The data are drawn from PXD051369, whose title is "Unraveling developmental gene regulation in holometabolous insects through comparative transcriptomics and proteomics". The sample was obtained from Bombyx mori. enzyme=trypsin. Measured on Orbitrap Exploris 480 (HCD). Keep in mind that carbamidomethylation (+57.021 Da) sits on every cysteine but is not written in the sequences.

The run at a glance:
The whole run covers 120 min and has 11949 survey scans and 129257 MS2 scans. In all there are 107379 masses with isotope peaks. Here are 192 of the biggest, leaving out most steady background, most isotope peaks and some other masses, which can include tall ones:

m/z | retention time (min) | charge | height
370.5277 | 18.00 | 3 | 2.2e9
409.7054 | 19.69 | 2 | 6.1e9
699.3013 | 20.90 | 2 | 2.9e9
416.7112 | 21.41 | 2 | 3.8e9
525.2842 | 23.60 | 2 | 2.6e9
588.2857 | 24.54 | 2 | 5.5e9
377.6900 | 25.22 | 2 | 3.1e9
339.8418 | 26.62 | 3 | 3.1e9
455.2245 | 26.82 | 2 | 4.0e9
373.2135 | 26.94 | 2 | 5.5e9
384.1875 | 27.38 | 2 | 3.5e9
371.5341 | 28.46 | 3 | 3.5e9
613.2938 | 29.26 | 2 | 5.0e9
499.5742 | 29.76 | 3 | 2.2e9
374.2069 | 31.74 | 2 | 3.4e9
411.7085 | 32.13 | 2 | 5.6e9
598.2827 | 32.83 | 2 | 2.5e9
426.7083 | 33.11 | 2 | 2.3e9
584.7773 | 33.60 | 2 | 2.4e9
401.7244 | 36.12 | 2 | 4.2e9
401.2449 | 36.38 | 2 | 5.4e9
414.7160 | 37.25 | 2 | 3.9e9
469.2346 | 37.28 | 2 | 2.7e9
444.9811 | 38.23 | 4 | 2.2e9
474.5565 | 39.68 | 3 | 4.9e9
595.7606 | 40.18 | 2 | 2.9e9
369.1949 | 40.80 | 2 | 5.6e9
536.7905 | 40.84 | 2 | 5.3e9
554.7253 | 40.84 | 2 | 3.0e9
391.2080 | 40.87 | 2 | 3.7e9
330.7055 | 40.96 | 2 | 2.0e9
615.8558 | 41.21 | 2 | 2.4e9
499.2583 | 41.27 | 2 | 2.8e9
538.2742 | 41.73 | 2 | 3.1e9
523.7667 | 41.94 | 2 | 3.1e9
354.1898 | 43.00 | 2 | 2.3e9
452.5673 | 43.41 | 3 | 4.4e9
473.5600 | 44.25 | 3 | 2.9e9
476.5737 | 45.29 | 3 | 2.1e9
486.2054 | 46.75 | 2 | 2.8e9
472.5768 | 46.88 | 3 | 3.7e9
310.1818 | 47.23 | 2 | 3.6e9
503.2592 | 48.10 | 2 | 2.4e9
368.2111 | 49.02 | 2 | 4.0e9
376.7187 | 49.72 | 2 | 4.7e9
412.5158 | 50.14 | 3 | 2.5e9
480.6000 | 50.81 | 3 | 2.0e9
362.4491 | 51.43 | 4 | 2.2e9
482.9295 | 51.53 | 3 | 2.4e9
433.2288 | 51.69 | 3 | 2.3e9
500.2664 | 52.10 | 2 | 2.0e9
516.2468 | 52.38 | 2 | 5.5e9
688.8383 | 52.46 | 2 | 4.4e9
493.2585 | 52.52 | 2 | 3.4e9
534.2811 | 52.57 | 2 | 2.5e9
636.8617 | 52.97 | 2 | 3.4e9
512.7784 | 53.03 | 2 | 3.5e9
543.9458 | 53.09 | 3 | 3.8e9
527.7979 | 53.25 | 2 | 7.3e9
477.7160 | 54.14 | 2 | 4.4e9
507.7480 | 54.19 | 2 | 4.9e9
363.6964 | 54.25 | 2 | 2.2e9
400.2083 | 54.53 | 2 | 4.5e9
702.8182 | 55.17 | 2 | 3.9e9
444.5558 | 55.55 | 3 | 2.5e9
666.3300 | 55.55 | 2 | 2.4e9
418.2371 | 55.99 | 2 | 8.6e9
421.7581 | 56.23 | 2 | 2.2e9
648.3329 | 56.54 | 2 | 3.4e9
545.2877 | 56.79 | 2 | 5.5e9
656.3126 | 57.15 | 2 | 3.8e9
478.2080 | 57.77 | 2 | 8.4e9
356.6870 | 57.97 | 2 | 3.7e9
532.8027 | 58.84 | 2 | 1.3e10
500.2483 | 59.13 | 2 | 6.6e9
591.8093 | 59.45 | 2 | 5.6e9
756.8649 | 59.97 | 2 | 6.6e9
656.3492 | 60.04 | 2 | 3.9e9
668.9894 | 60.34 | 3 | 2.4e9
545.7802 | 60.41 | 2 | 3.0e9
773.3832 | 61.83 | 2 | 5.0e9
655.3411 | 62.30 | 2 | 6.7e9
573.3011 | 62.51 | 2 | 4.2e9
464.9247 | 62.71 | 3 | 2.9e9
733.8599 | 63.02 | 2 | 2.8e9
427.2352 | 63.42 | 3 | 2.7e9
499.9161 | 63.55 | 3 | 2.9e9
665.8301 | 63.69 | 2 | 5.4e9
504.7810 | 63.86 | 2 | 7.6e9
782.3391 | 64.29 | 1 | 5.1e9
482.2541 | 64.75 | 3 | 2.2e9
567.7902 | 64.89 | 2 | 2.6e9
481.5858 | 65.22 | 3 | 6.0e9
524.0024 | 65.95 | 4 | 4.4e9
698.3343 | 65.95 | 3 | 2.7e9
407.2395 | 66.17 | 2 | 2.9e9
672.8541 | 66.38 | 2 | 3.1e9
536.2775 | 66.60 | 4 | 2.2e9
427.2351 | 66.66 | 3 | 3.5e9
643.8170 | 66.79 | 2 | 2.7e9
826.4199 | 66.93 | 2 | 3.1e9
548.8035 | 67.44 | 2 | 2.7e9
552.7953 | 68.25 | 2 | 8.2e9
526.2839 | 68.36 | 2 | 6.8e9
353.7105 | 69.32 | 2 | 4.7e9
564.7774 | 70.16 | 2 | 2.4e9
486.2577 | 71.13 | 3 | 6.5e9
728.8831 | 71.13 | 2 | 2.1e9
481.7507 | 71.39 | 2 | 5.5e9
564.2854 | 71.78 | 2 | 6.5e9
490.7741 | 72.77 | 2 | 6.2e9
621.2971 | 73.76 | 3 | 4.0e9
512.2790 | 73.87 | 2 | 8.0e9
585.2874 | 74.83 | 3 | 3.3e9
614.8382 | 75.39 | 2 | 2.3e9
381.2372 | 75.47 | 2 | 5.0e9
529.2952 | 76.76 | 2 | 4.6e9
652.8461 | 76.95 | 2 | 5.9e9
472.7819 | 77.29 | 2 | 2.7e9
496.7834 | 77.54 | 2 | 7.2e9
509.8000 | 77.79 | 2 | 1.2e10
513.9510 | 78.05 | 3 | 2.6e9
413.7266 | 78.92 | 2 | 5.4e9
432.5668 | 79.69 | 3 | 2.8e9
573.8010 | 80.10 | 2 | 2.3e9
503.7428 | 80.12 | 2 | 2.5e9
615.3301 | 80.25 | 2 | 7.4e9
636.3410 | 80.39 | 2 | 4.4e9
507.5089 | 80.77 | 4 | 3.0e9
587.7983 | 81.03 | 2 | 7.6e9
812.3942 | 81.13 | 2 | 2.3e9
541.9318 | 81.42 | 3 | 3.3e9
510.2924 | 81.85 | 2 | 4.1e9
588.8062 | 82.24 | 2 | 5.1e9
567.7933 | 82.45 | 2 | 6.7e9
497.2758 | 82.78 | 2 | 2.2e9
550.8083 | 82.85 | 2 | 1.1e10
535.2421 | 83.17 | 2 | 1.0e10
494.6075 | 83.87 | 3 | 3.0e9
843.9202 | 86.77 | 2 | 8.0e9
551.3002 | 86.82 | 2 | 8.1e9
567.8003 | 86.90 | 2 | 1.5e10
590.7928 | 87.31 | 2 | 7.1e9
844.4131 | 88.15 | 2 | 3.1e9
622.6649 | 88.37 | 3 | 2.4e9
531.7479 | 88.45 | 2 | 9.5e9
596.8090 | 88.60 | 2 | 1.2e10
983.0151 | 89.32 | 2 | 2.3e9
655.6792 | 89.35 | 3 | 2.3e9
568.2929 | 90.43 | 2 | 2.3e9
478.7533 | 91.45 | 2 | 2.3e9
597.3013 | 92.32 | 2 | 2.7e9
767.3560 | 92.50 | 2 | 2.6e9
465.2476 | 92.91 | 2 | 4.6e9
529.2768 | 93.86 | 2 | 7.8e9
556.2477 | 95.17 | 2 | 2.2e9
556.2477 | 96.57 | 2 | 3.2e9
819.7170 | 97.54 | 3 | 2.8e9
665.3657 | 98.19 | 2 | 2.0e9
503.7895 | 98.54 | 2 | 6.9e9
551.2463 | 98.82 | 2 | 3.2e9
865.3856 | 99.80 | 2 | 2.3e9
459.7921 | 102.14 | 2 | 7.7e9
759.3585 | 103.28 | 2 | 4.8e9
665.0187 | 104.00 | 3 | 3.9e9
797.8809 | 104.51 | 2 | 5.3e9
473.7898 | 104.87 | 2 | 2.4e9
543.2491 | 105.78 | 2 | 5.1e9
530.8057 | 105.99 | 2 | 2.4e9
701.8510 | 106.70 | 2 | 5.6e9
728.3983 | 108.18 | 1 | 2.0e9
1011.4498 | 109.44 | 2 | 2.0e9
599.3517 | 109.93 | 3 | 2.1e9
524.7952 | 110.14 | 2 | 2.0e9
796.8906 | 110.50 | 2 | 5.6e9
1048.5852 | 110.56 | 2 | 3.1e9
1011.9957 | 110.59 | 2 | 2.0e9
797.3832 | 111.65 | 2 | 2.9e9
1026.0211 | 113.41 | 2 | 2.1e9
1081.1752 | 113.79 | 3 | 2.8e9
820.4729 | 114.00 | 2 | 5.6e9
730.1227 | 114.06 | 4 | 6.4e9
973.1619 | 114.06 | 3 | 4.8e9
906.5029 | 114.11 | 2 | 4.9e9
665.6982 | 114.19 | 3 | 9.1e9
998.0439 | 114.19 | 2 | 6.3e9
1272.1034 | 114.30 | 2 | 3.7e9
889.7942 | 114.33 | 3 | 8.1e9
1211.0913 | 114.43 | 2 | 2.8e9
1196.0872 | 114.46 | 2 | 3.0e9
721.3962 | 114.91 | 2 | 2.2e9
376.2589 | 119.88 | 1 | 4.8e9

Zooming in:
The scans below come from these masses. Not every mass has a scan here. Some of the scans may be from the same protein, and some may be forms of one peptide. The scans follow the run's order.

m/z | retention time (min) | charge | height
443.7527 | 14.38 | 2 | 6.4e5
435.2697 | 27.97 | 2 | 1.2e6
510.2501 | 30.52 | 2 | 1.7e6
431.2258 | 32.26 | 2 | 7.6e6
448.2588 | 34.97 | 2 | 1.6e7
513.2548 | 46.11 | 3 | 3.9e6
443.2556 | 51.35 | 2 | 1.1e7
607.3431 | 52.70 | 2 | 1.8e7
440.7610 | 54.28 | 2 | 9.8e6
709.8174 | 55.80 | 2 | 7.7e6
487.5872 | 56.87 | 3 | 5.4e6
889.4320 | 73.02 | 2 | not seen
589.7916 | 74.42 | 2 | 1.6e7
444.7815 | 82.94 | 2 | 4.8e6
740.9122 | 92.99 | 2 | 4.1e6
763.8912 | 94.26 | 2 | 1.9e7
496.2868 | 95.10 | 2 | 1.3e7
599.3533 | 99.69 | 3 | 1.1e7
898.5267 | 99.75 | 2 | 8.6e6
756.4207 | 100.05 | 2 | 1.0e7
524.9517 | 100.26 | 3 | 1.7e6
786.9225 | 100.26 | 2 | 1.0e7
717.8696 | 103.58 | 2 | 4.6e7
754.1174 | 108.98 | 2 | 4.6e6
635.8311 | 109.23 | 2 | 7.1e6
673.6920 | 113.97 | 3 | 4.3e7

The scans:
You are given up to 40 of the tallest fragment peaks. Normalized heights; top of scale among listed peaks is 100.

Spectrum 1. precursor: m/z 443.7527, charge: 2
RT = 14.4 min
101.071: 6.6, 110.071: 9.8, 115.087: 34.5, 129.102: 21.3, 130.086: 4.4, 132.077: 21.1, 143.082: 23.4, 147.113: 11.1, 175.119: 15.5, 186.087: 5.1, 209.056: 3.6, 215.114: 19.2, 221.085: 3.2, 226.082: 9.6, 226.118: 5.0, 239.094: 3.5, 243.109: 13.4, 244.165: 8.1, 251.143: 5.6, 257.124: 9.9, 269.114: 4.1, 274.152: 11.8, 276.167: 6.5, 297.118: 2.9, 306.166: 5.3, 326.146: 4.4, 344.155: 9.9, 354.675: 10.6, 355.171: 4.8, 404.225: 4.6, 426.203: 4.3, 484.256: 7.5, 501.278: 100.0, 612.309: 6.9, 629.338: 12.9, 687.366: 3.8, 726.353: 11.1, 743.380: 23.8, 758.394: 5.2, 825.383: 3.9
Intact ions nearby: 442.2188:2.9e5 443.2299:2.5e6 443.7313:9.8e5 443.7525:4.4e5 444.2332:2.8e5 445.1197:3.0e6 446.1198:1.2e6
Annotation: -
Suggested sequence: no confident match

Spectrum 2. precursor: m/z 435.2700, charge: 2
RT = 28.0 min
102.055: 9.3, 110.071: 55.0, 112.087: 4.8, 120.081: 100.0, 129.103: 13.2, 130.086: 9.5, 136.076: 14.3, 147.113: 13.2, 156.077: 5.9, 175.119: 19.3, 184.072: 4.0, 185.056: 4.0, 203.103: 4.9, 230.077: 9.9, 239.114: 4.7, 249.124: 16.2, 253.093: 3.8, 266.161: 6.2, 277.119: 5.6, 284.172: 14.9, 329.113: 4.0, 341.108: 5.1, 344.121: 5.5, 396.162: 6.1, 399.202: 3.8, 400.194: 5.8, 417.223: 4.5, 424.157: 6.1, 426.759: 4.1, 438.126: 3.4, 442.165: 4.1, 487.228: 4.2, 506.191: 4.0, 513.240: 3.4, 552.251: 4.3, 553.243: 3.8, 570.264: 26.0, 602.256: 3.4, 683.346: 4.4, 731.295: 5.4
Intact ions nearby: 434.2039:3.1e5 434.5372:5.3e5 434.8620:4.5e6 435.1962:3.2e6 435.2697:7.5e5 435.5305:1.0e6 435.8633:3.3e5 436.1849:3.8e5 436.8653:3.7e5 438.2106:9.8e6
Annotation: -
Suggested sequence: none found

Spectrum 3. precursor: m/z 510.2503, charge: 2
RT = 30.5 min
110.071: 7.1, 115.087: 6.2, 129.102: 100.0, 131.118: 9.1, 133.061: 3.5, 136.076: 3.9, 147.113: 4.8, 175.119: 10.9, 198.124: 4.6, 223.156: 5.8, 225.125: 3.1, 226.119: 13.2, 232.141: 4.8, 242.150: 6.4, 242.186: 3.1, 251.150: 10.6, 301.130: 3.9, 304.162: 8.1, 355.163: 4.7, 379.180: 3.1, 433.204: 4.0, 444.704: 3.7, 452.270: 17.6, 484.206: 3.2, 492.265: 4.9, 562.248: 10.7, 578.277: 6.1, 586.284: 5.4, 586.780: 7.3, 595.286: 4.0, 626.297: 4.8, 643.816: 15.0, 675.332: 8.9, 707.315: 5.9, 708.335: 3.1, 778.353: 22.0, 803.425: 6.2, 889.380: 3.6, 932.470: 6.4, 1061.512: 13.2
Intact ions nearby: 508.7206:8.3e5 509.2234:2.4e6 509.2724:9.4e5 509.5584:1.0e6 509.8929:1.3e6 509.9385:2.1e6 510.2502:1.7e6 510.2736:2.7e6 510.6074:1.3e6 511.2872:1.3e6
Annotation: [(175.119, "y1+"), (225.125, "b2-NH3+"), (232.141, "y2+"), (242.150, "b2+"), (444.704, "y8-H2O++"), (578.277, "y5+"), (707.315, "y6+"), (778.353, "y7+"), (889.380, "y8-NH3+")]
Suggested sequence: LQAEQSMGR
Estimated confidence: near certain, 99%
Likely interfering peptide: LKPQEEKIEEER (3+, m/z 509.94): b2+ 242.186, y2+ 304.162, y3+ 433.204, y4+ 562.248, y5+ 675.332, y6+ 803.425, y7+ 932.470, y8+ 1061.512

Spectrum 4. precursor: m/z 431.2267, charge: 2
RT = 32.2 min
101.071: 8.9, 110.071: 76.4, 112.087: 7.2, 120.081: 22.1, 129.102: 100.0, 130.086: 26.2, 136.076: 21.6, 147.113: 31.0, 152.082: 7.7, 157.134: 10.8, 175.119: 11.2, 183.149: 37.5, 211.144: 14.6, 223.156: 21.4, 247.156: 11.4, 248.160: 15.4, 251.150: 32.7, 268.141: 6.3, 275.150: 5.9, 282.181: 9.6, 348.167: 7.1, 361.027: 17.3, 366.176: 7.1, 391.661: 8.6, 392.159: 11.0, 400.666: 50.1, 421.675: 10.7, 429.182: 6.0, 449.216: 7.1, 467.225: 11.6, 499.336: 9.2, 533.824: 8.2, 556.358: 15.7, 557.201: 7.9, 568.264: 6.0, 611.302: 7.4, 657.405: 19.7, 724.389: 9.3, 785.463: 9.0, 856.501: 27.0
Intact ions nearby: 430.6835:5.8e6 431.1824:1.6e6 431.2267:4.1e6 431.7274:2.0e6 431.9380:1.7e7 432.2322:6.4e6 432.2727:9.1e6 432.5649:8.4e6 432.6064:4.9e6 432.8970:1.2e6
Annotation: [(110.071, "H immonium"), (120.081, "F immonium"), (129.102, "y1-H2O+"), (130.086, "y1-NH3+"), (147.113, "y1+"), (223.156, "a2+"), (248.160, "y2+"), (251.150, "b2+"), (348.167, "b3-H2O+"), (366.176, "b3+"), (449.216, "b4-H2O+"), (467.225, "b4+"), (611.302, "y5+"), (724.389, "y6+")]
Suggested sequence: HLDTFTK
Estimated confidence: near certain, 99%

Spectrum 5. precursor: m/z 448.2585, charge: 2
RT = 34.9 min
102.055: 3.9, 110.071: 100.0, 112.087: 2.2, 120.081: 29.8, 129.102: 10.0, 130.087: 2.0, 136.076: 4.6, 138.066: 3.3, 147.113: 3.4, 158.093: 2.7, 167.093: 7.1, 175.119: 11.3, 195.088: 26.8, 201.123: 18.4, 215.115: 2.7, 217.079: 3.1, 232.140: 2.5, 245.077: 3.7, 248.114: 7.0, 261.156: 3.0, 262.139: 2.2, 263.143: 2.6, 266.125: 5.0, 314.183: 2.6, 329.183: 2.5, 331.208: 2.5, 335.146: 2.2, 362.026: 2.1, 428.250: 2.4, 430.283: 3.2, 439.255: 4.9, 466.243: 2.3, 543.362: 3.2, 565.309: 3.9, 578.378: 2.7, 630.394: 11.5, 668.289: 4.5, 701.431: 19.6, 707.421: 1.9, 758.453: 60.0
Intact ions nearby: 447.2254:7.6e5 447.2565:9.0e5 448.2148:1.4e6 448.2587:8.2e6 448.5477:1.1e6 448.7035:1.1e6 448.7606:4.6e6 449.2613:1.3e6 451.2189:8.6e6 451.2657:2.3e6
Annotation: [(110.071, "H immonium"), (112.087, "R-NH3 immonium"), (158.093, "y1-NH3+"), (167.093, "a2+"), (175.119, "y1+"), (195.088, "b2+"), (201.123, "SL internal"), (215.115, "y2-NH3+"), (232.140, "y2+"), (248.114, "b3-H2O+"), (266.125, "b3+"), (314.183, "y3-NH3+"), (329.183, "GASL internal"), (331.208, "y3+"), (335.146, "b4-H2O+"), (430.283, "y4+"), (439.255, "prec-H2O++"), (466.243, "b5+"), (543.362, "y5+"), (565.309, "b6+"), (630.394, "y6+"), (701.431, "y7+"), (758.453, "y8+")]
Suggested sequence: HGASLVVGR
Estimated confidence: near certain, 99%

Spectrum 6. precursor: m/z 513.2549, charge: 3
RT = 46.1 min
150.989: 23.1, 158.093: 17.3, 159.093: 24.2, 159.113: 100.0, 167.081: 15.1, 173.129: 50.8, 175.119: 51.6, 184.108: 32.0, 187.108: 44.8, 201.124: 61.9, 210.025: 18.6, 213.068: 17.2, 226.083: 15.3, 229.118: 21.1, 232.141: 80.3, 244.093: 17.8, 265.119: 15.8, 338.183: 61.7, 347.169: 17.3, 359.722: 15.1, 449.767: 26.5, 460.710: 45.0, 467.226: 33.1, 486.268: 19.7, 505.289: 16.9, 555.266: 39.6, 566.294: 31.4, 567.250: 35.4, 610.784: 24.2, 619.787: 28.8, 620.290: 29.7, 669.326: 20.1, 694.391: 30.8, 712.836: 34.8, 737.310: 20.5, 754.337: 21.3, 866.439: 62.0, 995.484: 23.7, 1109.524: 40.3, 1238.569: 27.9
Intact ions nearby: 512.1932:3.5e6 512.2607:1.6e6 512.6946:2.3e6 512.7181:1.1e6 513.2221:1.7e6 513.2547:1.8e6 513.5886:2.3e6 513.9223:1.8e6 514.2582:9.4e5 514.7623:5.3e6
Annotation: [(158.093, "y1-NH3+"), (159.113, "SV-CO internal"), (173.129, "a2+"), (175.119, "y1+"), (187.108, "SV internal"), (201.124, "b2+"), (226.083, "EN-H2O internal"), (229.118, "VE internal"), (244.093, "EN internal"), (338.183, "y2+"), (467.226, "y3+"), (555.266, "y9++"), (566.294, "y4+"), (610.784, "y10-H2O++"), (619.787, "y10++"), (620.290, "y10++ M+1"), (669.326, "y11++"), (694.391, "y5+"), (712.836, "y12++"), (866.439, "y7+"), (995.484, "y8+"), (1109.524, "y9+"), (1238.569, "y10+")]
Suggested sequence: ISVENEGDKVEYR
Estimated confidence: near certain, 99%

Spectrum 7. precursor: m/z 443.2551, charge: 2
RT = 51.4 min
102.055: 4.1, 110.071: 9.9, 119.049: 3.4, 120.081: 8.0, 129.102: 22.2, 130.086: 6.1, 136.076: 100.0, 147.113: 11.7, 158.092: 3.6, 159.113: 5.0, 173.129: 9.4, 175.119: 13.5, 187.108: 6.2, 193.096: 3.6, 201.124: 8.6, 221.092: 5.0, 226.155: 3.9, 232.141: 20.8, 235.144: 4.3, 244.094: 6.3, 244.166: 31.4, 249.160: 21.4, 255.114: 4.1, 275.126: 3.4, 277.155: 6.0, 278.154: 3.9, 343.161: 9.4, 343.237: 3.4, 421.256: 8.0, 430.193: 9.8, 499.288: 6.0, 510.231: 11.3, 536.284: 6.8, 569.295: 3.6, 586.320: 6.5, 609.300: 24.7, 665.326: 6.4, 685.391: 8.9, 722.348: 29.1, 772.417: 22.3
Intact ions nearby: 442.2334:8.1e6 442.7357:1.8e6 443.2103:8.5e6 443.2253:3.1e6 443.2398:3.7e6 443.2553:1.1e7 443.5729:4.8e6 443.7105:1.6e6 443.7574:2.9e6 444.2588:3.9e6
Annotation: [(129.102, "y1-H2O+"), (130.086, "y1-NH3+"), (147.113, "y1+"), (173.129, "a2+"), (201.124, "b2+"), (226.155, "y2-H2O+"), (244.166, "y2+"), (343.161, "VQD internal"), (343.237, "y3+"), (430.193, "SVQD internal"), (569.295, "y5-NH3+"), (586.320, "y5+"), (685.391, "y6+"), (772.417, "y7+")]
Suggested sequence: ISVQDVPK
Estimated confidence: near certain, 99%

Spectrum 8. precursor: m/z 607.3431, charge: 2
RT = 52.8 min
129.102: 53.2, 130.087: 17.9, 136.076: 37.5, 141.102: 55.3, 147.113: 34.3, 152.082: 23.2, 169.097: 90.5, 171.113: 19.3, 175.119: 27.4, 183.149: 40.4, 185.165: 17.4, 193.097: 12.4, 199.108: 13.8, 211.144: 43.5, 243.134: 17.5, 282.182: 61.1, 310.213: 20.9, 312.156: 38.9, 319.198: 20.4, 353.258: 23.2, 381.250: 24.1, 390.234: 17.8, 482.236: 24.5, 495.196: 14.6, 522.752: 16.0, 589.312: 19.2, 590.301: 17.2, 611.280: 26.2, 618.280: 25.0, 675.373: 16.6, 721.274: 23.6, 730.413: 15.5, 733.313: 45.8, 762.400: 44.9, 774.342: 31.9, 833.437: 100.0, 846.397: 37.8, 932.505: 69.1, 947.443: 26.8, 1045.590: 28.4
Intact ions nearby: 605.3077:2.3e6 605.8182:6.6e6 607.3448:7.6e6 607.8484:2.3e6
Annotation: [(129.102, "y1-H2O+"), (130.087, "y1-NH3+"), (141.102, "a2+"), (147.113, "y1+"), (169.097, "b2+"), (171.113, "VA internal"), (183.149, "PL-CO internal"), (211.144, "PL internal"), (282.182, "b3+"), (310.213, "PLV internal"), (319.198, "y3+"), (353.258, "a4+"), (381.250, "b4+"), (390.234, "y4+"), (675.373, "y7+"), (762.400, "y8+"), (833.437, "y9+"), (932.505, "y10+"), (1045.590, "y11+")]
Suggested sequence: APLVASGEVATAK
Estimated confidence: near certain, 99%

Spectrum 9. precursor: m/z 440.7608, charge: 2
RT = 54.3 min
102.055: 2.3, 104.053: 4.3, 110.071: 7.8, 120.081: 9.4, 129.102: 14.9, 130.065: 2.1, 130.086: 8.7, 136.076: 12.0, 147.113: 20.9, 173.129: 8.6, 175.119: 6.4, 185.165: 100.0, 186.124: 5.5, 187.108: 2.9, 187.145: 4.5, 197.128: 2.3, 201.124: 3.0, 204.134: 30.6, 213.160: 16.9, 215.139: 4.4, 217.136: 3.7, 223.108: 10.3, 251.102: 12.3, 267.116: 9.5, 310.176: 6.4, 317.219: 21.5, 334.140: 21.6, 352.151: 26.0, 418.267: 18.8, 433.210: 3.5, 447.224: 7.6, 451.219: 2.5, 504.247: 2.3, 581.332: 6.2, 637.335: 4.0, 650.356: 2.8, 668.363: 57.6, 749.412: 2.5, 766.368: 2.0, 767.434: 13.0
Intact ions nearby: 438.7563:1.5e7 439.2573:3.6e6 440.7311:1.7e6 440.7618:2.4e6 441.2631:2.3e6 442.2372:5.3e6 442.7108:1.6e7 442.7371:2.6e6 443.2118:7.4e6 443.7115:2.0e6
Annotation: [(129.102, "y1-H2O+"), (130.086, "y1-NH3+"), (136.076, "Y immonium"), (147.113, "y1+"), (185.165, "a2+"), (186.124, "y2-H2O+"), (187.108, "y2-NH3+"), (187.145, "TI-CO internal"), (197.128, "TI-H2O internal"), (201.124, "y4-NH3++"), (204.134, "y2+"), (213.160, "b2+"), (215.139, "TI internal"), (223.108, "SY-CO internal"), (251.102, "SY internal"), (317.219, "y3+"), (334.140, "SYT-H2O internal"), (352.151, "SYT internal"), (418.267, "y4+"), (451.219, "VSYT internal"), (581.332, "y5+"), (650.356, "y6-H2O+"), (668.363, "y6+"), (767.434, "y7+")]
Suggested sequence: LVSYTIGK
Estimated confidence: near certain, 99%

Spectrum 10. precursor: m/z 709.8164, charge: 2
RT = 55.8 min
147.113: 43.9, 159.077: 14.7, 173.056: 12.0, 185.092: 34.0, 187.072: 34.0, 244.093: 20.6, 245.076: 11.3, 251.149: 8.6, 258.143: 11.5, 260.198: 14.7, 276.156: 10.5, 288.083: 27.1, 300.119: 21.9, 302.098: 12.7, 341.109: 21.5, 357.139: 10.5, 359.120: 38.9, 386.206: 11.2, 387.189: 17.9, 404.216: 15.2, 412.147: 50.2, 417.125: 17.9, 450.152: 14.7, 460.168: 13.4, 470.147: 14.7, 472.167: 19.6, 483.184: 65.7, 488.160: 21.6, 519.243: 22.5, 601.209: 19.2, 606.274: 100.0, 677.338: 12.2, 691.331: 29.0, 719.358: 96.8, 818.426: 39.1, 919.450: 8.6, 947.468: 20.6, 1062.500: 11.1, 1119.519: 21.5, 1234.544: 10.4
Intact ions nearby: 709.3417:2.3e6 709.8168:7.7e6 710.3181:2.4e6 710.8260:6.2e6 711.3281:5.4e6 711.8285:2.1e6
Annotation: [(147.113, "y1+"), (159.077, "AD-CO internal"), (173.056, "DG internal"), (185.092, "b2+"), (187.072, "AD internal"), (244.093, "DQ internal"), (245.076, "DE internal"), (258.143, "y2-H2O+"), (276.156, "y2+"), (288.083, "DGD internal"), (300.119, "b3+"), (302.098, "GDE internal"), (357.139, "b4+"), (359.120, "ADGD internal"), (386.206, "y3-H2O+"), (387.189, "y3-NH3+"), (404.216, "y3+"), (417.125, "DGDE internal"), (460.168, "SDQE internal"), (472.167, "b5+"), (519.243, "y4+"), (601.209, "b6+"), (606.274, "y5+"), (719.358, "y6+"), (818.426, "y7+"), (947.468, "y8+"), (1062.500, "y9+"), (1119.519, "y10+"), (1234.544, "y11+")]
Suggested sequence: (+42.01)-AADGDEVISDQEK
Estimated confidence: near certain, 99%

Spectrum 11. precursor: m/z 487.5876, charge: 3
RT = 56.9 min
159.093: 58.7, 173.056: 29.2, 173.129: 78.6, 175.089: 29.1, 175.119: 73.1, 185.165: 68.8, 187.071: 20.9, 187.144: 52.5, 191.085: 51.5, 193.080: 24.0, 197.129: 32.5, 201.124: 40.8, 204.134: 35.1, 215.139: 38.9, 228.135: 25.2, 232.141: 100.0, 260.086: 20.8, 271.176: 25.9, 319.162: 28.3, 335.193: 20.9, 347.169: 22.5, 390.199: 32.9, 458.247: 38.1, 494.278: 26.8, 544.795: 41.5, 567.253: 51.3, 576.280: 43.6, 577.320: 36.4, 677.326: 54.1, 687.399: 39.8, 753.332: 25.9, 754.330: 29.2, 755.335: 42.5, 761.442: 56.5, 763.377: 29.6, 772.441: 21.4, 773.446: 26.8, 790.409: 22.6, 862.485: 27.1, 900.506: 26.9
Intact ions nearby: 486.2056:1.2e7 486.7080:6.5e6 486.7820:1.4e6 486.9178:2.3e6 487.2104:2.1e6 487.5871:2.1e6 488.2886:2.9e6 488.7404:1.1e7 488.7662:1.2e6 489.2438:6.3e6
Annotation: [(159.093, "W immonium"), (173.056, "b2+"), (175.119, "y1+"), (260.086, "b3+"), (335.193, "y5-H2O++"), (458.247, "y3+"), (494.278, "y9++"), (544.795, "y10++"), (687.399, "y5+"), (900.506, "y8+")]
Suggested sequence: DGSITSGGVTKPWR
Estimated confidence: near certain, 99%

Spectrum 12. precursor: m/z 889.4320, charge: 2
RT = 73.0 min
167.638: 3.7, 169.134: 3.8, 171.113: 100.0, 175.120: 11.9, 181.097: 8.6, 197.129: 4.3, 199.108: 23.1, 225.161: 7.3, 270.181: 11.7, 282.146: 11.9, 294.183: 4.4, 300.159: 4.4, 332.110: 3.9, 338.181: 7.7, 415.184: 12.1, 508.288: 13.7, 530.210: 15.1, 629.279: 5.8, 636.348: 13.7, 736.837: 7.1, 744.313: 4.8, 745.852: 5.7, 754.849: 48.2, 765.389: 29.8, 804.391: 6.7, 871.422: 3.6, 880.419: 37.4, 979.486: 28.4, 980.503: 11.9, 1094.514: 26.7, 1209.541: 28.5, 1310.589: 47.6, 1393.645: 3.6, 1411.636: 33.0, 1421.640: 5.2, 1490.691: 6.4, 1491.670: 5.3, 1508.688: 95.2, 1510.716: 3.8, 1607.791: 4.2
Annotation: [(169.134, "VP-CO internal"), (171.113, "b2+"), (175.120, "y1+"), (181.097, "PT-H2O internal"), (197.129, "VP internal"), (199.108, "PT internal"), (270.181, "b3+"), (282.146, "PTT-H2O internal"), (300.159, "PTT internal"), (332.110, "TDD internal"), (338.181, "y2+"), (415.184, "PTTD internal"), (508.288, "y4+"), (530.210, "PTTDD internal"), (629.279, "PTTDDV internal"), (636.348, "y5+"), (754.849, "y13++"), (765.389, "y6+"), (880.419, "y7+"), (979.486, "y8+"), (1094.514, "y9+"), (1209.541, "y10+"), (1310.589, "y11+"), (1411.636, "y12+"), (1490.691, "y13-H2O+"), (1491.670, "y13-NH3+"), (1508.688, "y13+")]
Suggested sequence: AVVPTTDDVDEQGLYR
Estimated confidence: near certain, 99%

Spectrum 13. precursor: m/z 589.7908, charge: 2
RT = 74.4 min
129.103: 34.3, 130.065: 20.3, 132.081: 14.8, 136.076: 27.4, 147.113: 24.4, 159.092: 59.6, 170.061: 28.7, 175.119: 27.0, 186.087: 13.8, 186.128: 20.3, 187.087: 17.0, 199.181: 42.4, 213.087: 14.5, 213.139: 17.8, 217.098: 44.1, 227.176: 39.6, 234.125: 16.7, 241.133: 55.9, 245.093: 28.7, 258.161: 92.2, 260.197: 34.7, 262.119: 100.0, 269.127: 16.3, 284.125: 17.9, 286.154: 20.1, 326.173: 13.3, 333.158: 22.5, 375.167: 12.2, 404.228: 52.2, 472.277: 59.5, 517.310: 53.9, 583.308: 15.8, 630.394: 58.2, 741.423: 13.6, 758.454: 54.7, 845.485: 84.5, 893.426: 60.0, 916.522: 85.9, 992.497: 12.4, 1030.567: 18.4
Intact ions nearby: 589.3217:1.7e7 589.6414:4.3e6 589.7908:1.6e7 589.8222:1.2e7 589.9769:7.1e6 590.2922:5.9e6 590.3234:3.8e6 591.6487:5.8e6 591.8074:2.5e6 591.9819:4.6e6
Annotation: [(129.103, "y1-H2O+"), (136.076, "Y immonium"), (147.113, "y1+"), (159.092, "W immonium"), (258.161, "a2+"), (260.197, "y2+"), (286.154, "b2+"), (326.173, "PDL internal"), (472.277, "y4+"), (583.308, "y5-H2O+"), (893.426, "y7+"), (992.497, "y8+")]
Suggested sequence: WVYEEPDLK
Estimated confidence: near certain, 99%
Likely interfering peptide: FNASQLITQR (2+, m/z 589.32): y1+ 175.119, b2+ 262.119, b3+ 333.158, y3+ 404.228, y4+ 517.310, y5+ 630.394, y6+ 758.454, y7+ 845.485, y8+ 916.522, y9+ 1030.567

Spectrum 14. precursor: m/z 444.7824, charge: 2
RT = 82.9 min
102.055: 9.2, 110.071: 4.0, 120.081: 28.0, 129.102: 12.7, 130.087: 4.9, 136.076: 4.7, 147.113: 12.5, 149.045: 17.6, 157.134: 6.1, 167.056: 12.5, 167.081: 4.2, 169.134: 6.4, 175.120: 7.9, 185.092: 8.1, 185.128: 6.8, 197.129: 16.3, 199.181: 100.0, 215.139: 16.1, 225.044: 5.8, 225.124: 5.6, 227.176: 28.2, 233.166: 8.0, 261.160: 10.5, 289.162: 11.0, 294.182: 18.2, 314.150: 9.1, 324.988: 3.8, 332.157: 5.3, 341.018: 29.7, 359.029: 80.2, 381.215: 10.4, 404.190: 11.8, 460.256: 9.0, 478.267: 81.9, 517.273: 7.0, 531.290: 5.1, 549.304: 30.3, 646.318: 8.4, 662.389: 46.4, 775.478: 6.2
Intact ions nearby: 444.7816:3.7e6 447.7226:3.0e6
Annotation: [(120.081, "F immonium"), (129.102, "y1-H2O+"), (130.087, "y1-NH3+"), (147.113, "y1+"), (157.134, "IA-CO internal"), (167.081, "PS-H2O internal"), (185.092, "PS internal"), (185.128, "IA internal"), (199.181, "a2+"), (227.176, "b2+"), (294.182, "y2+"), (381.215, "y3+"), (460.256, "y4-H2O+"), (478.267, "y4+"), (531.290, "y5-H2O+"), (549.304, "y5+"), (662.389, "y6+"), (775.478, "y7+")]
Suggested sequence: LIIAPSFK
Estimated confidence: near certain, 99%

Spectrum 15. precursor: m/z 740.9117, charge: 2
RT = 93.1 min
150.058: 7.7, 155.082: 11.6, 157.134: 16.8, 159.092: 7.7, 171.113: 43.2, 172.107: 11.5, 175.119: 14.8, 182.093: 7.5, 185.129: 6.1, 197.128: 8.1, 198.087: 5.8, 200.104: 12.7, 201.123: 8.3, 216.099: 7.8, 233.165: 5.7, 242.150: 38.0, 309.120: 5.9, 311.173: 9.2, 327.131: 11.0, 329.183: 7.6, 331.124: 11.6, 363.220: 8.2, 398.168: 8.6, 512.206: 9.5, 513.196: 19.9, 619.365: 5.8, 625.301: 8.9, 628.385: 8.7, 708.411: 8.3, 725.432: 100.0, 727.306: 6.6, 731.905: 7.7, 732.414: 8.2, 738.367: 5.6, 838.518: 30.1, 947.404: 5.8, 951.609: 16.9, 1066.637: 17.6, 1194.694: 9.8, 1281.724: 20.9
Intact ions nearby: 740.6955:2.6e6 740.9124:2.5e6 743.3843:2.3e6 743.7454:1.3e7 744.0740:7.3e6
Annotation: [(172.107, "a2+"), (175.119, "y1+"), (182.093, "b2-H2O+"), (198.087, "ASG-H2O internal"), (200.104, "b2+"), (216.099, "ASG internal"), (327.131, "b4-NH3+"), (331.124, "SGAD internal"), (363.220, "y7++"), (398.168, "b5-NH3+"), (512.206, "b6-H2O+"), (513.196, "b6-NH3+"), (625.301, "b7-H2O+"), (628.385, "y6+"), (708.411, "y7-NH3+"), (725.432, "y7+"), (731.905, "prec-H2O++"), (732.414, "prec-NH3++"), (738.367, "b8-H2O+"), (838.518, "y8+"), (951.609, "y9+"), (1066.637, "y10+"), (1194.694, "y12+"), (1281.724, "y13+")]
Suggested sequence: QASGADILPPIVSGR
Estimated confidence: near certain, 99%

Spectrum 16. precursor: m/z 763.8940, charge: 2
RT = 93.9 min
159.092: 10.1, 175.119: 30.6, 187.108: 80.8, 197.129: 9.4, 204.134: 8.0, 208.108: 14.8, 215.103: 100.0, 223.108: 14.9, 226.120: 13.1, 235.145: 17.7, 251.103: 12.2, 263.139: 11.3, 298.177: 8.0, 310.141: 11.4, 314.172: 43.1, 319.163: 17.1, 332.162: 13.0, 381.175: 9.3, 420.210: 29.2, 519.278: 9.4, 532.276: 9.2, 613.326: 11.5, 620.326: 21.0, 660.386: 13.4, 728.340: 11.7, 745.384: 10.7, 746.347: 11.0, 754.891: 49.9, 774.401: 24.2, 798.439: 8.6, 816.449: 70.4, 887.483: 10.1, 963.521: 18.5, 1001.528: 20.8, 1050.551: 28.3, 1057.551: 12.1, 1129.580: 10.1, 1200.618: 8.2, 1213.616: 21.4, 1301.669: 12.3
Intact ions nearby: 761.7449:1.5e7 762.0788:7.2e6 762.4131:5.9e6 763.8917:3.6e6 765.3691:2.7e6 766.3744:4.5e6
Annotation: [(175.119, "y1+"), (208.108, "b2-H2O+"), (226.120, "b2+"), (310.141, "b3-NH3+"), (381.175, "b4-NH3+"), (532.276, "y4+"), (754.891, "prec-H2O++"), (774.401, "y6+"), (887.483, "y7+"), (1001.528, "y8+"), (1129.580, "y9+"), (1200.618, "y10+"), (1301.669, "y11+")]
Suggested sequence: QPTAQNILEEIDR
Estimated confidence: near certain, 99%

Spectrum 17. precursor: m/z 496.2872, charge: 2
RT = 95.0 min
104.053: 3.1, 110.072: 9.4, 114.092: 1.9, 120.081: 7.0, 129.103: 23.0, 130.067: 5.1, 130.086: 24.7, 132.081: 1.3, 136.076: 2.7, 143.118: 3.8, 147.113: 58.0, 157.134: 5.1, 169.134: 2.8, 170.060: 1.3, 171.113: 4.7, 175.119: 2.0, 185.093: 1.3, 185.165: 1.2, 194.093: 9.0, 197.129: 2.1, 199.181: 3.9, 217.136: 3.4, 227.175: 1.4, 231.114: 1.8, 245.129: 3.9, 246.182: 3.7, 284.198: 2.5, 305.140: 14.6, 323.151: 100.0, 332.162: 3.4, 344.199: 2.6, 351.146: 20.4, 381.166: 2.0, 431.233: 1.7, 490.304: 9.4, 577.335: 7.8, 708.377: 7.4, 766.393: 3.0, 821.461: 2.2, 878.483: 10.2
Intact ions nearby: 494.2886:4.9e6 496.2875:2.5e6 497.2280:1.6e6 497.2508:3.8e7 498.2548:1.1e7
Annotation: [(104.053, "M immonium"), (120.081, "F immonium"), (129.103, "y1-H2O+"), (130.086, "y1-NH3+"), (143.118, "a2+"), (147.113, "y1+"), (171.113, "b2+"), (246.182, "y2+"), (284.198, "b3+"), (332.162, "SPF internal"), (344.199, "PFV internal"), (431.233, "y8-NH3++"), (490.304, "y4+"), (577.335, "y5+"), (708.377, "y6+"), (821.461, "y7+"), (878.483, "y8+")]
Suggested sequence: LGLMSPFVK
Estimated confidence: near certain, 99%

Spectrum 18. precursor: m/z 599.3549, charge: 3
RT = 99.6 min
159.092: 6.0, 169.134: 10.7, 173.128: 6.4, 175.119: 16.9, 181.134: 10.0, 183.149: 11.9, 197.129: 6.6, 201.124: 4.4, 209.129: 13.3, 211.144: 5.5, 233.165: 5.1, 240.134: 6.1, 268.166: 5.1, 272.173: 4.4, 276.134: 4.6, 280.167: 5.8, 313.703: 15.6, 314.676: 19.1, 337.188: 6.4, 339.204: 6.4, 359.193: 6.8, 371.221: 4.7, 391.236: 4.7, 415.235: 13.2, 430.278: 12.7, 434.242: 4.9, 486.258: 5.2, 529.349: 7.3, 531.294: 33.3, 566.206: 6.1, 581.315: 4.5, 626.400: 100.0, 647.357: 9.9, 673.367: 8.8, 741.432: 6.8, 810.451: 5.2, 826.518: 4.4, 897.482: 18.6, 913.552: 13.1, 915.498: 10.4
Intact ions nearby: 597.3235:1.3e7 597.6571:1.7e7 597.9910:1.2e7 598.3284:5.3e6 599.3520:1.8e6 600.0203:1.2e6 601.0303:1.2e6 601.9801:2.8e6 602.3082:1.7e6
Annotation: [(169.134, "PV-CO internal"), (173.128, "IS-CO internal"), (175.119, "y1+"), (183.149, "PI-CO internal"), (197.129, "PV internal"), (201.124, "IS internal"), (211.144, "PI internal"), (240.134, "b3+"), (268.166, "PVA internal"), (313.703, "y6++"), (337.188, "b4+"), (339.204, "PVAA internal"), (430.278, "y4+"), (434.242, "b5+"), (529.349, "y5+"), (531.294, "b6+"), (626.400, "y6+"), (673.367, "b8+"), (826.518, "y8+"), (913.552, "y9+")]
Suggested sequence: AAPPPPAAPISSIPVAAIR
Estimated confidence: near certain, 99%

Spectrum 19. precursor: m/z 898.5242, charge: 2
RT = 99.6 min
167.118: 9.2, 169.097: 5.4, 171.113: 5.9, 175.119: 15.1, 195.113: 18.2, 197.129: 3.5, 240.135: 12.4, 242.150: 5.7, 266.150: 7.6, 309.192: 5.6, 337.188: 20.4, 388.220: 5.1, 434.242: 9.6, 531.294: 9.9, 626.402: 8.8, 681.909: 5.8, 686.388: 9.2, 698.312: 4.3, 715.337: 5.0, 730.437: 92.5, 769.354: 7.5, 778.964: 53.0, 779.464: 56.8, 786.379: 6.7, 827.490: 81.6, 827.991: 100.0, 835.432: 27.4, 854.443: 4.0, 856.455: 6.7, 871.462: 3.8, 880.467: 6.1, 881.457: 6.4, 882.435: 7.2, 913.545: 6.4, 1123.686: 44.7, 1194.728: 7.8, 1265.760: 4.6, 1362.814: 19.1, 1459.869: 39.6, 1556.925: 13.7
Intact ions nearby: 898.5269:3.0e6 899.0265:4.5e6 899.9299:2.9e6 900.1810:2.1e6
The same neutral mass as scan 18, at another charge and at about the same time. Recurring here: scan 18's b3+, b4+, b5+, b6+, y1+, y6+ and y9+.
Annotation: [(167.118, "PP-CO internal"), (169.097, "AP internal"), (171.113, "VA internal"), (175.119, "y1+"), (195.113, "PP internal"), (197.129, "PV internal"), (240.135, "b3+"), (242.150, "VAA internal"), (266.150, "APP internal"), (309.192, "a4+"), (337.188, "b4+"), (434.242, "b5+"), (531.294, "b6+"), (626.402, "y6+"), (681.909, "y14++"), (730.437, "y15++"), (778.964, "y16++"), (779.464, "y16++ M+1"), (827.490, "y17++"), (827.991, "y17++ M+1"), (913.545, "y9+"), (1123.686, "y11+"), (1194.728, "y12+"), (1265.760, "y13+"), (1362.814, "y14+"), (1459.869, "y15+"), (1556.925, "y16+")]
Suggested sequence: AAPPPPAAPISSIPVAAIR
Estimated confidence: near certain, 99%

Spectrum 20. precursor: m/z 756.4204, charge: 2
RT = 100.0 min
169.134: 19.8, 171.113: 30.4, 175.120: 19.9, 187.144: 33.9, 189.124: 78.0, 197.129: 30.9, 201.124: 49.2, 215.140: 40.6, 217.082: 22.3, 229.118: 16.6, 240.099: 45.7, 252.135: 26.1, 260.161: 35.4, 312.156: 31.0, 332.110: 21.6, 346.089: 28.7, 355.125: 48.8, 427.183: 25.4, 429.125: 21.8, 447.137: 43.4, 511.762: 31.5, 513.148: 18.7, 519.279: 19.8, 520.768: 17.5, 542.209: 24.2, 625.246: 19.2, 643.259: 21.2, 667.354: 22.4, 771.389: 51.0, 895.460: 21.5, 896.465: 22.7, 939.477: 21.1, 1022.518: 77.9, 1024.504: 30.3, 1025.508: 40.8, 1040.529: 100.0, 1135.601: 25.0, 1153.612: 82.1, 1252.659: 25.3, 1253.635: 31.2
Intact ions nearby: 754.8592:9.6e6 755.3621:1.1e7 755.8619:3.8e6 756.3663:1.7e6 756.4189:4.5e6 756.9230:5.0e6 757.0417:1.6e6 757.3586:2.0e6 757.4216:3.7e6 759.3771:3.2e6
Annotation: [(171.113, "y2-H2O+"), (189.124, "y2+"), (260.161, "y3+"), (511.762, "b10-H2O++"), (520.768, "b10++"), (771.389, "b7+"), (939.477, "b9+"), (1022.518, "b10-H2O+"), (1040.529, "b10+"), (1135.601, "b11-H2O+"), (1153.612, "b11+")]
Suggested sequence: IKEGVEDPATIVAGL
Estimated confidence: very likely, 90%

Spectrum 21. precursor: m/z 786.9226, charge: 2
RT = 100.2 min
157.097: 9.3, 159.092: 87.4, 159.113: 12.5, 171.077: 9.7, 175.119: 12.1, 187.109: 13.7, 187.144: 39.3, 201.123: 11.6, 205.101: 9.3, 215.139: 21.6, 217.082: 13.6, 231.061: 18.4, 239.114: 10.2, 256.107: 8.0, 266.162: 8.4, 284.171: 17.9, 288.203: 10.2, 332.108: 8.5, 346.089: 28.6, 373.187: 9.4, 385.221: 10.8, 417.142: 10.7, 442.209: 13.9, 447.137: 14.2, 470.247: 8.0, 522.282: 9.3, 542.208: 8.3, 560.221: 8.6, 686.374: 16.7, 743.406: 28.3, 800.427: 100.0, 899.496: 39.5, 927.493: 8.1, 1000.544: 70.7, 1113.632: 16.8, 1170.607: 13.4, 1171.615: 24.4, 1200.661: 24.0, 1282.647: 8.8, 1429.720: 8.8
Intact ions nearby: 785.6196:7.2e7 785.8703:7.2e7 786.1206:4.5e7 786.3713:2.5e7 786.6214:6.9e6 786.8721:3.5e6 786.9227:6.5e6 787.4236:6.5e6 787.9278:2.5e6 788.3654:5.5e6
Annotation: [(157.097, "VG internal"), (159.092, "W immonium"), (159.113, "a2+"), (175.119, "y1+"), (187.109, "b2+"), (201.123, "SL internal"), (288.203, "y2+"), (373.187, "b3+"), (442.209, "b4-H2O+"), (743.406, "y7+"), (800.427, "y8+"), (899.496, "y9+"), (1000.544, "y10+"), (1113.632, "y11+"), (1200.661, "y12+")]
Suggested sequence: SVWSLTVGGPATELR
Estimated confidence: near certain, 99%
Likely interfering peptide: ITDDDLTMYWDDVKEQPFLQYHTHK (4+, m/z 785.37): b2+ 215.139, y2+ 284.171, y3+ 385.221, y4+ 522.282, b5+ 560.221, y9+ 1170.607

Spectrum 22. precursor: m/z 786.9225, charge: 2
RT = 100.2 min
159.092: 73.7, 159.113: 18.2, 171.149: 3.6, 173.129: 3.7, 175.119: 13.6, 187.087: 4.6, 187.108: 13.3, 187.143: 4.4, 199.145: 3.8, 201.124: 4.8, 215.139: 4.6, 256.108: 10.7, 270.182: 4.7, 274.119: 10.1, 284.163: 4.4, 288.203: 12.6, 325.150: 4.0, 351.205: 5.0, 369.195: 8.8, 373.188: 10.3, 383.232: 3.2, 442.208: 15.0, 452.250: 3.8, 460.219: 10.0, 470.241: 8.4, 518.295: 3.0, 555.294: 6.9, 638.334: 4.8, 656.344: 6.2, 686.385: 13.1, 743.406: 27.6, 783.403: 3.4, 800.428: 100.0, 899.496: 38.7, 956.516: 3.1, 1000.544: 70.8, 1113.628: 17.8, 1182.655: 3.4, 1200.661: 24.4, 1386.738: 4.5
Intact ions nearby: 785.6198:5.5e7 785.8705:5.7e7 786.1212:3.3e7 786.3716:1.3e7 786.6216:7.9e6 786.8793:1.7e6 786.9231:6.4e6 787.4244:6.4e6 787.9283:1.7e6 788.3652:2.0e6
Same precursor as scan 21 and at about the same time. The peaks in common include that scan's y1+, y2+, y7+, y8+, y9+, y10+, y11+ and y12+.
Annotation: [(159.092, "W immonium"), (159.113, "a2+"), (173.129, "SL-CO internal"), (175.119, "y1+"), (187.108, "b2+"), (187.143, "LT-CO internal"), (201.124, "SL internal"), (215.139, "LT internal"), (256.108, "WS-H2O internal"), (274.119, "WS internal"), (288.203, "y2+"), (373.188, "b3+"), (442.208, "b4-H2O+"), (460.219, "b4+"), (518.295, "y4+"), (555.294, "b5-H2O+"), (656.344, "b6-H2O+"), (686.385, "y6+"), (743.406, "y7+"), (783.403, "y8-NH3+"), (800.428, "y8+"), (899.496, "y9+"), (1000.544, "y10+"), (1113.628, "y11+"), (1182.655, "y12-H2O+"), (1200.661, "y12+"), (1386.738, "y13+")]
Suggested sequence: SVWSLTVGGPATELR
Estimated confidence: near certain, 99%

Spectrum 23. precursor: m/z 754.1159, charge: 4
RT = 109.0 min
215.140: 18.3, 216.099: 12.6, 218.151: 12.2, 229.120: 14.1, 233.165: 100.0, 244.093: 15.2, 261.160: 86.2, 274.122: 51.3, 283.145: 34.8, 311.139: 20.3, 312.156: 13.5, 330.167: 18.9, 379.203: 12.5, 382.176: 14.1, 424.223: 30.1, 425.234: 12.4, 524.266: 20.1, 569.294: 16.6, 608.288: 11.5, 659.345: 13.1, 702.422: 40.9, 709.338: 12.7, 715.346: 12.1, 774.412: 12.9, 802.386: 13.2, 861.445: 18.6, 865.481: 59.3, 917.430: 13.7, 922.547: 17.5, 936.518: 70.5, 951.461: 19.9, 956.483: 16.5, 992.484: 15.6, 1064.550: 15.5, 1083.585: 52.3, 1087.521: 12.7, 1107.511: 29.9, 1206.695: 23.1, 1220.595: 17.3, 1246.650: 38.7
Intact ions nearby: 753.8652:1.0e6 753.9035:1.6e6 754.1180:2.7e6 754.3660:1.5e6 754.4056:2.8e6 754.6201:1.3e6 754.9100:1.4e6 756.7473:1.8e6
Annotation: [(524.266, "y4+"), (774.412, "y6+"), (861.445, "y7+"), (956.483, "b9+"), (992.484, "y8+"), (1087.521, "b10+"), (1107.511, "y9+"), (1220.595, "y10+")]
Suggested sequence: LKDAQNTNAMLTTFNEIDMSHIMAFR picked at isotope +1
Estimated confidence: very likely, 90%

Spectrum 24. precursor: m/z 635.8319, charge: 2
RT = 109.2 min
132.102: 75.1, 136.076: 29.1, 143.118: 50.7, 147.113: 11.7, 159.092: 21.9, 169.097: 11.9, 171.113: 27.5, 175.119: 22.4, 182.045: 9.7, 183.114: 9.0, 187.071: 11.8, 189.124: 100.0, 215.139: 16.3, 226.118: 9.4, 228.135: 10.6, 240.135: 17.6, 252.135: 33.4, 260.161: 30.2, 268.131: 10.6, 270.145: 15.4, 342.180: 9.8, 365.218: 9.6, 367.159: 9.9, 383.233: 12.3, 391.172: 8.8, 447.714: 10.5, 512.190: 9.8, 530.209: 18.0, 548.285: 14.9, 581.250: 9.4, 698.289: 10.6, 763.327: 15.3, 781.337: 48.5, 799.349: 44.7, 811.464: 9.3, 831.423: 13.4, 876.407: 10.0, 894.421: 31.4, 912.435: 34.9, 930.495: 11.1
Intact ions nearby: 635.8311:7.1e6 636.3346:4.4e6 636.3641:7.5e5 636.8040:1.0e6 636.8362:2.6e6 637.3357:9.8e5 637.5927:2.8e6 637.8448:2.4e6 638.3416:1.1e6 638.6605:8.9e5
Against scan 20, this peptide measures about 241.18 Da lighter. Shared peaks include that scan's y2+ and y3+. Shifted by that mass: scan 20's b7+ to 530.209 (b5+ here), b10+ to 799.349 (b8+ here), b11+ to 912.435 (b9+ here).
Annotation: [(132.102, "y1+"), (169.097, "PA internal"), (171.113, "y2-H2O+"), (187.071, "b2+"), (189.124, "y2+"), (215.139, "TI internal"), (228.135, "VAG internal"), (252.135, "PAT-H2O internal"), (260.161, "y3+"), (268.131, "b3-H2O+"), (270.145, "PAT internal"), (530.209, "b5+"), (781.337, "b8-H2O+"), (799.349, "b8+"), (894.421, "b9-H2O+"), (912.435, "b9+")]
Suggested sequence: EGVEDPATIVAGL
Estimated confidence: near certain, 99%

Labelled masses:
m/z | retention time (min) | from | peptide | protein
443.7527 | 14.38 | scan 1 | unlabelled | -
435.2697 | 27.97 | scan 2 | unlabelled | -
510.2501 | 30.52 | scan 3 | LQAEQSMGR | Sulfhydryl oxidase (A0A8R2R4L4)
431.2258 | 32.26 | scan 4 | HLDTFTK | Dihydrolipoyllysine-residue succinyltransferase component of 2-oxoglutarate dehydrogenase complex, mitochondrial (A0A8R2R8L7)
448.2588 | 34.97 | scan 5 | HGASLVVGR | F-actin-capping protein subunit alpha (A0A8R2ALE2)
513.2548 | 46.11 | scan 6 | ISVENEGDKVEYR | rRNA 2'-O-methyltransferase fibrillarin (A0A8R2AJ05)
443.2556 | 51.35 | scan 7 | ISVQDVPK | p50 protein (Q17233)
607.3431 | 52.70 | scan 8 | APLVASGEVATAK | F-actin-capping protein subunit alpha (A0A8R2ALE2)
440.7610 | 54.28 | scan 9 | LVSYTIGK | F-actin-capping protein subunit alpha (A0A8R2ALE2)
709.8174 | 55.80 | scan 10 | (+42.01)-AADGDEVISDQEK | F-actin-capping protein subunit alpha (A0A8R2ALE2)
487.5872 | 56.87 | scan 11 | DGSITSGGVTKPWR | p50 protein (Q17233)
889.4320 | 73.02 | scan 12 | AVVPTTDDVDEQGLYR | Sulfhydryl oxidase (A0A8R2R4L4)
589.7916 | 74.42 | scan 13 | WVYEEPDLK | p50 protein (Q17233)
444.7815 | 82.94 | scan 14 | LIIAPSFK | Sulfhydryl oxidase (A0A8R2R4L4)
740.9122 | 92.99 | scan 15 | QASGADILPPIVSGR | p50 protein (Q17233)
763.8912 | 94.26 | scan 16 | QPTAQNILEEIDR | Sulfhydryl oxidase (A0A8R2R4L4)
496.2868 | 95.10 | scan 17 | LGLMSPFVK | Dihydrolipoyllysine-residue succinyltransferase component of 2-oxoglutarate dehydrogenase complex, mitochondrial (A0A8R2R8L7)
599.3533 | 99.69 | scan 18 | AAPPPPAAPISSIPVAAIR | Dihydrolipoyllysine-residue succinyltransferase component of 2-oxoglutarate dehydrogenase complex, mitochondrial (A0A8R2R8L7)
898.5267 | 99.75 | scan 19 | AAPPPPAAPISSIPVAAIR | Dihydrolipoyllysine-residue succinyltransferase component of 2-oxoglutarate dehydrogenase complex, mitochondrial (A0A8R2R8L7)
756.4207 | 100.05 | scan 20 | IKEGVEDPATIVAGL | Dihydrolipoyllysine-residue succinyltransferase component of 2-oxoglutarate dehydrogenase complex, mitochondrial (A0A8R2R8L7)
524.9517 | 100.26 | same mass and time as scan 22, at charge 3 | SVWSLTVGGPATELR | F-actin-capping protein subunit alpha (A0A8R2ALE2)
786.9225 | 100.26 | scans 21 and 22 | SVWSLTVGGPATELR | F-actin-capping protein subunit alpha (A0A8R2ALE2)
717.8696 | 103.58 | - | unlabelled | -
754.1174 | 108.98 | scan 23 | LKDAQNTNAMLTTFNEIDMSHIMAFR picked at isotope +1 | Dihydrolipoyllysine-residue succinyltransferase component of 2-oxoglutarate dehydrogenase complex, mitochondrial (A0A8R2R8L7)
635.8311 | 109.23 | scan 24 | EGVEDPATIVAGL | Dihydrolipoyllysine-residue succinyltransferase component of 2-oxoglutarate dehydrogenase complex, mitochondrial (A0A8R2R8L7)
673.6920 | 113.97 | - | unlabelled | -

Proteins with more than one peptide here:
- Scans 3, 12, 14 and 16: 4 peptides of Sulfhydryl oxidase (A0A8R2R4L4). These scans cover residues 20-35, 154-170 and 255-267 of its 570 residues.
- Scans 4, 17, 18, 19, 20, 23 and 24: 6 peptides of Dihydrolipoyllysine-residue succinyltransferase component of 2-oxoglutarate dehydrogenase complex, mitochondrial (A0A8R2R8L7). These scans cover residues 191-209, 252-277, 280-286, 292-300 and 451-465 of its 465 residues.
- Scans 5, 8, 9, 10, 21 and 22: 5 peptides of F-actin-capping protein subunit alpha (101738938, A0A8R2ALE2). These scans cover residues 2-14, 139-147, 177-191, 216-228 and 276-283 of its 288 residues.
- Scans 7, 11, 13 and 15: 4 peptides of p50 protein (693016, Q17233). These scans cover residues 34-41, 75-83, 231-245 and 418-431 of its 467 residues.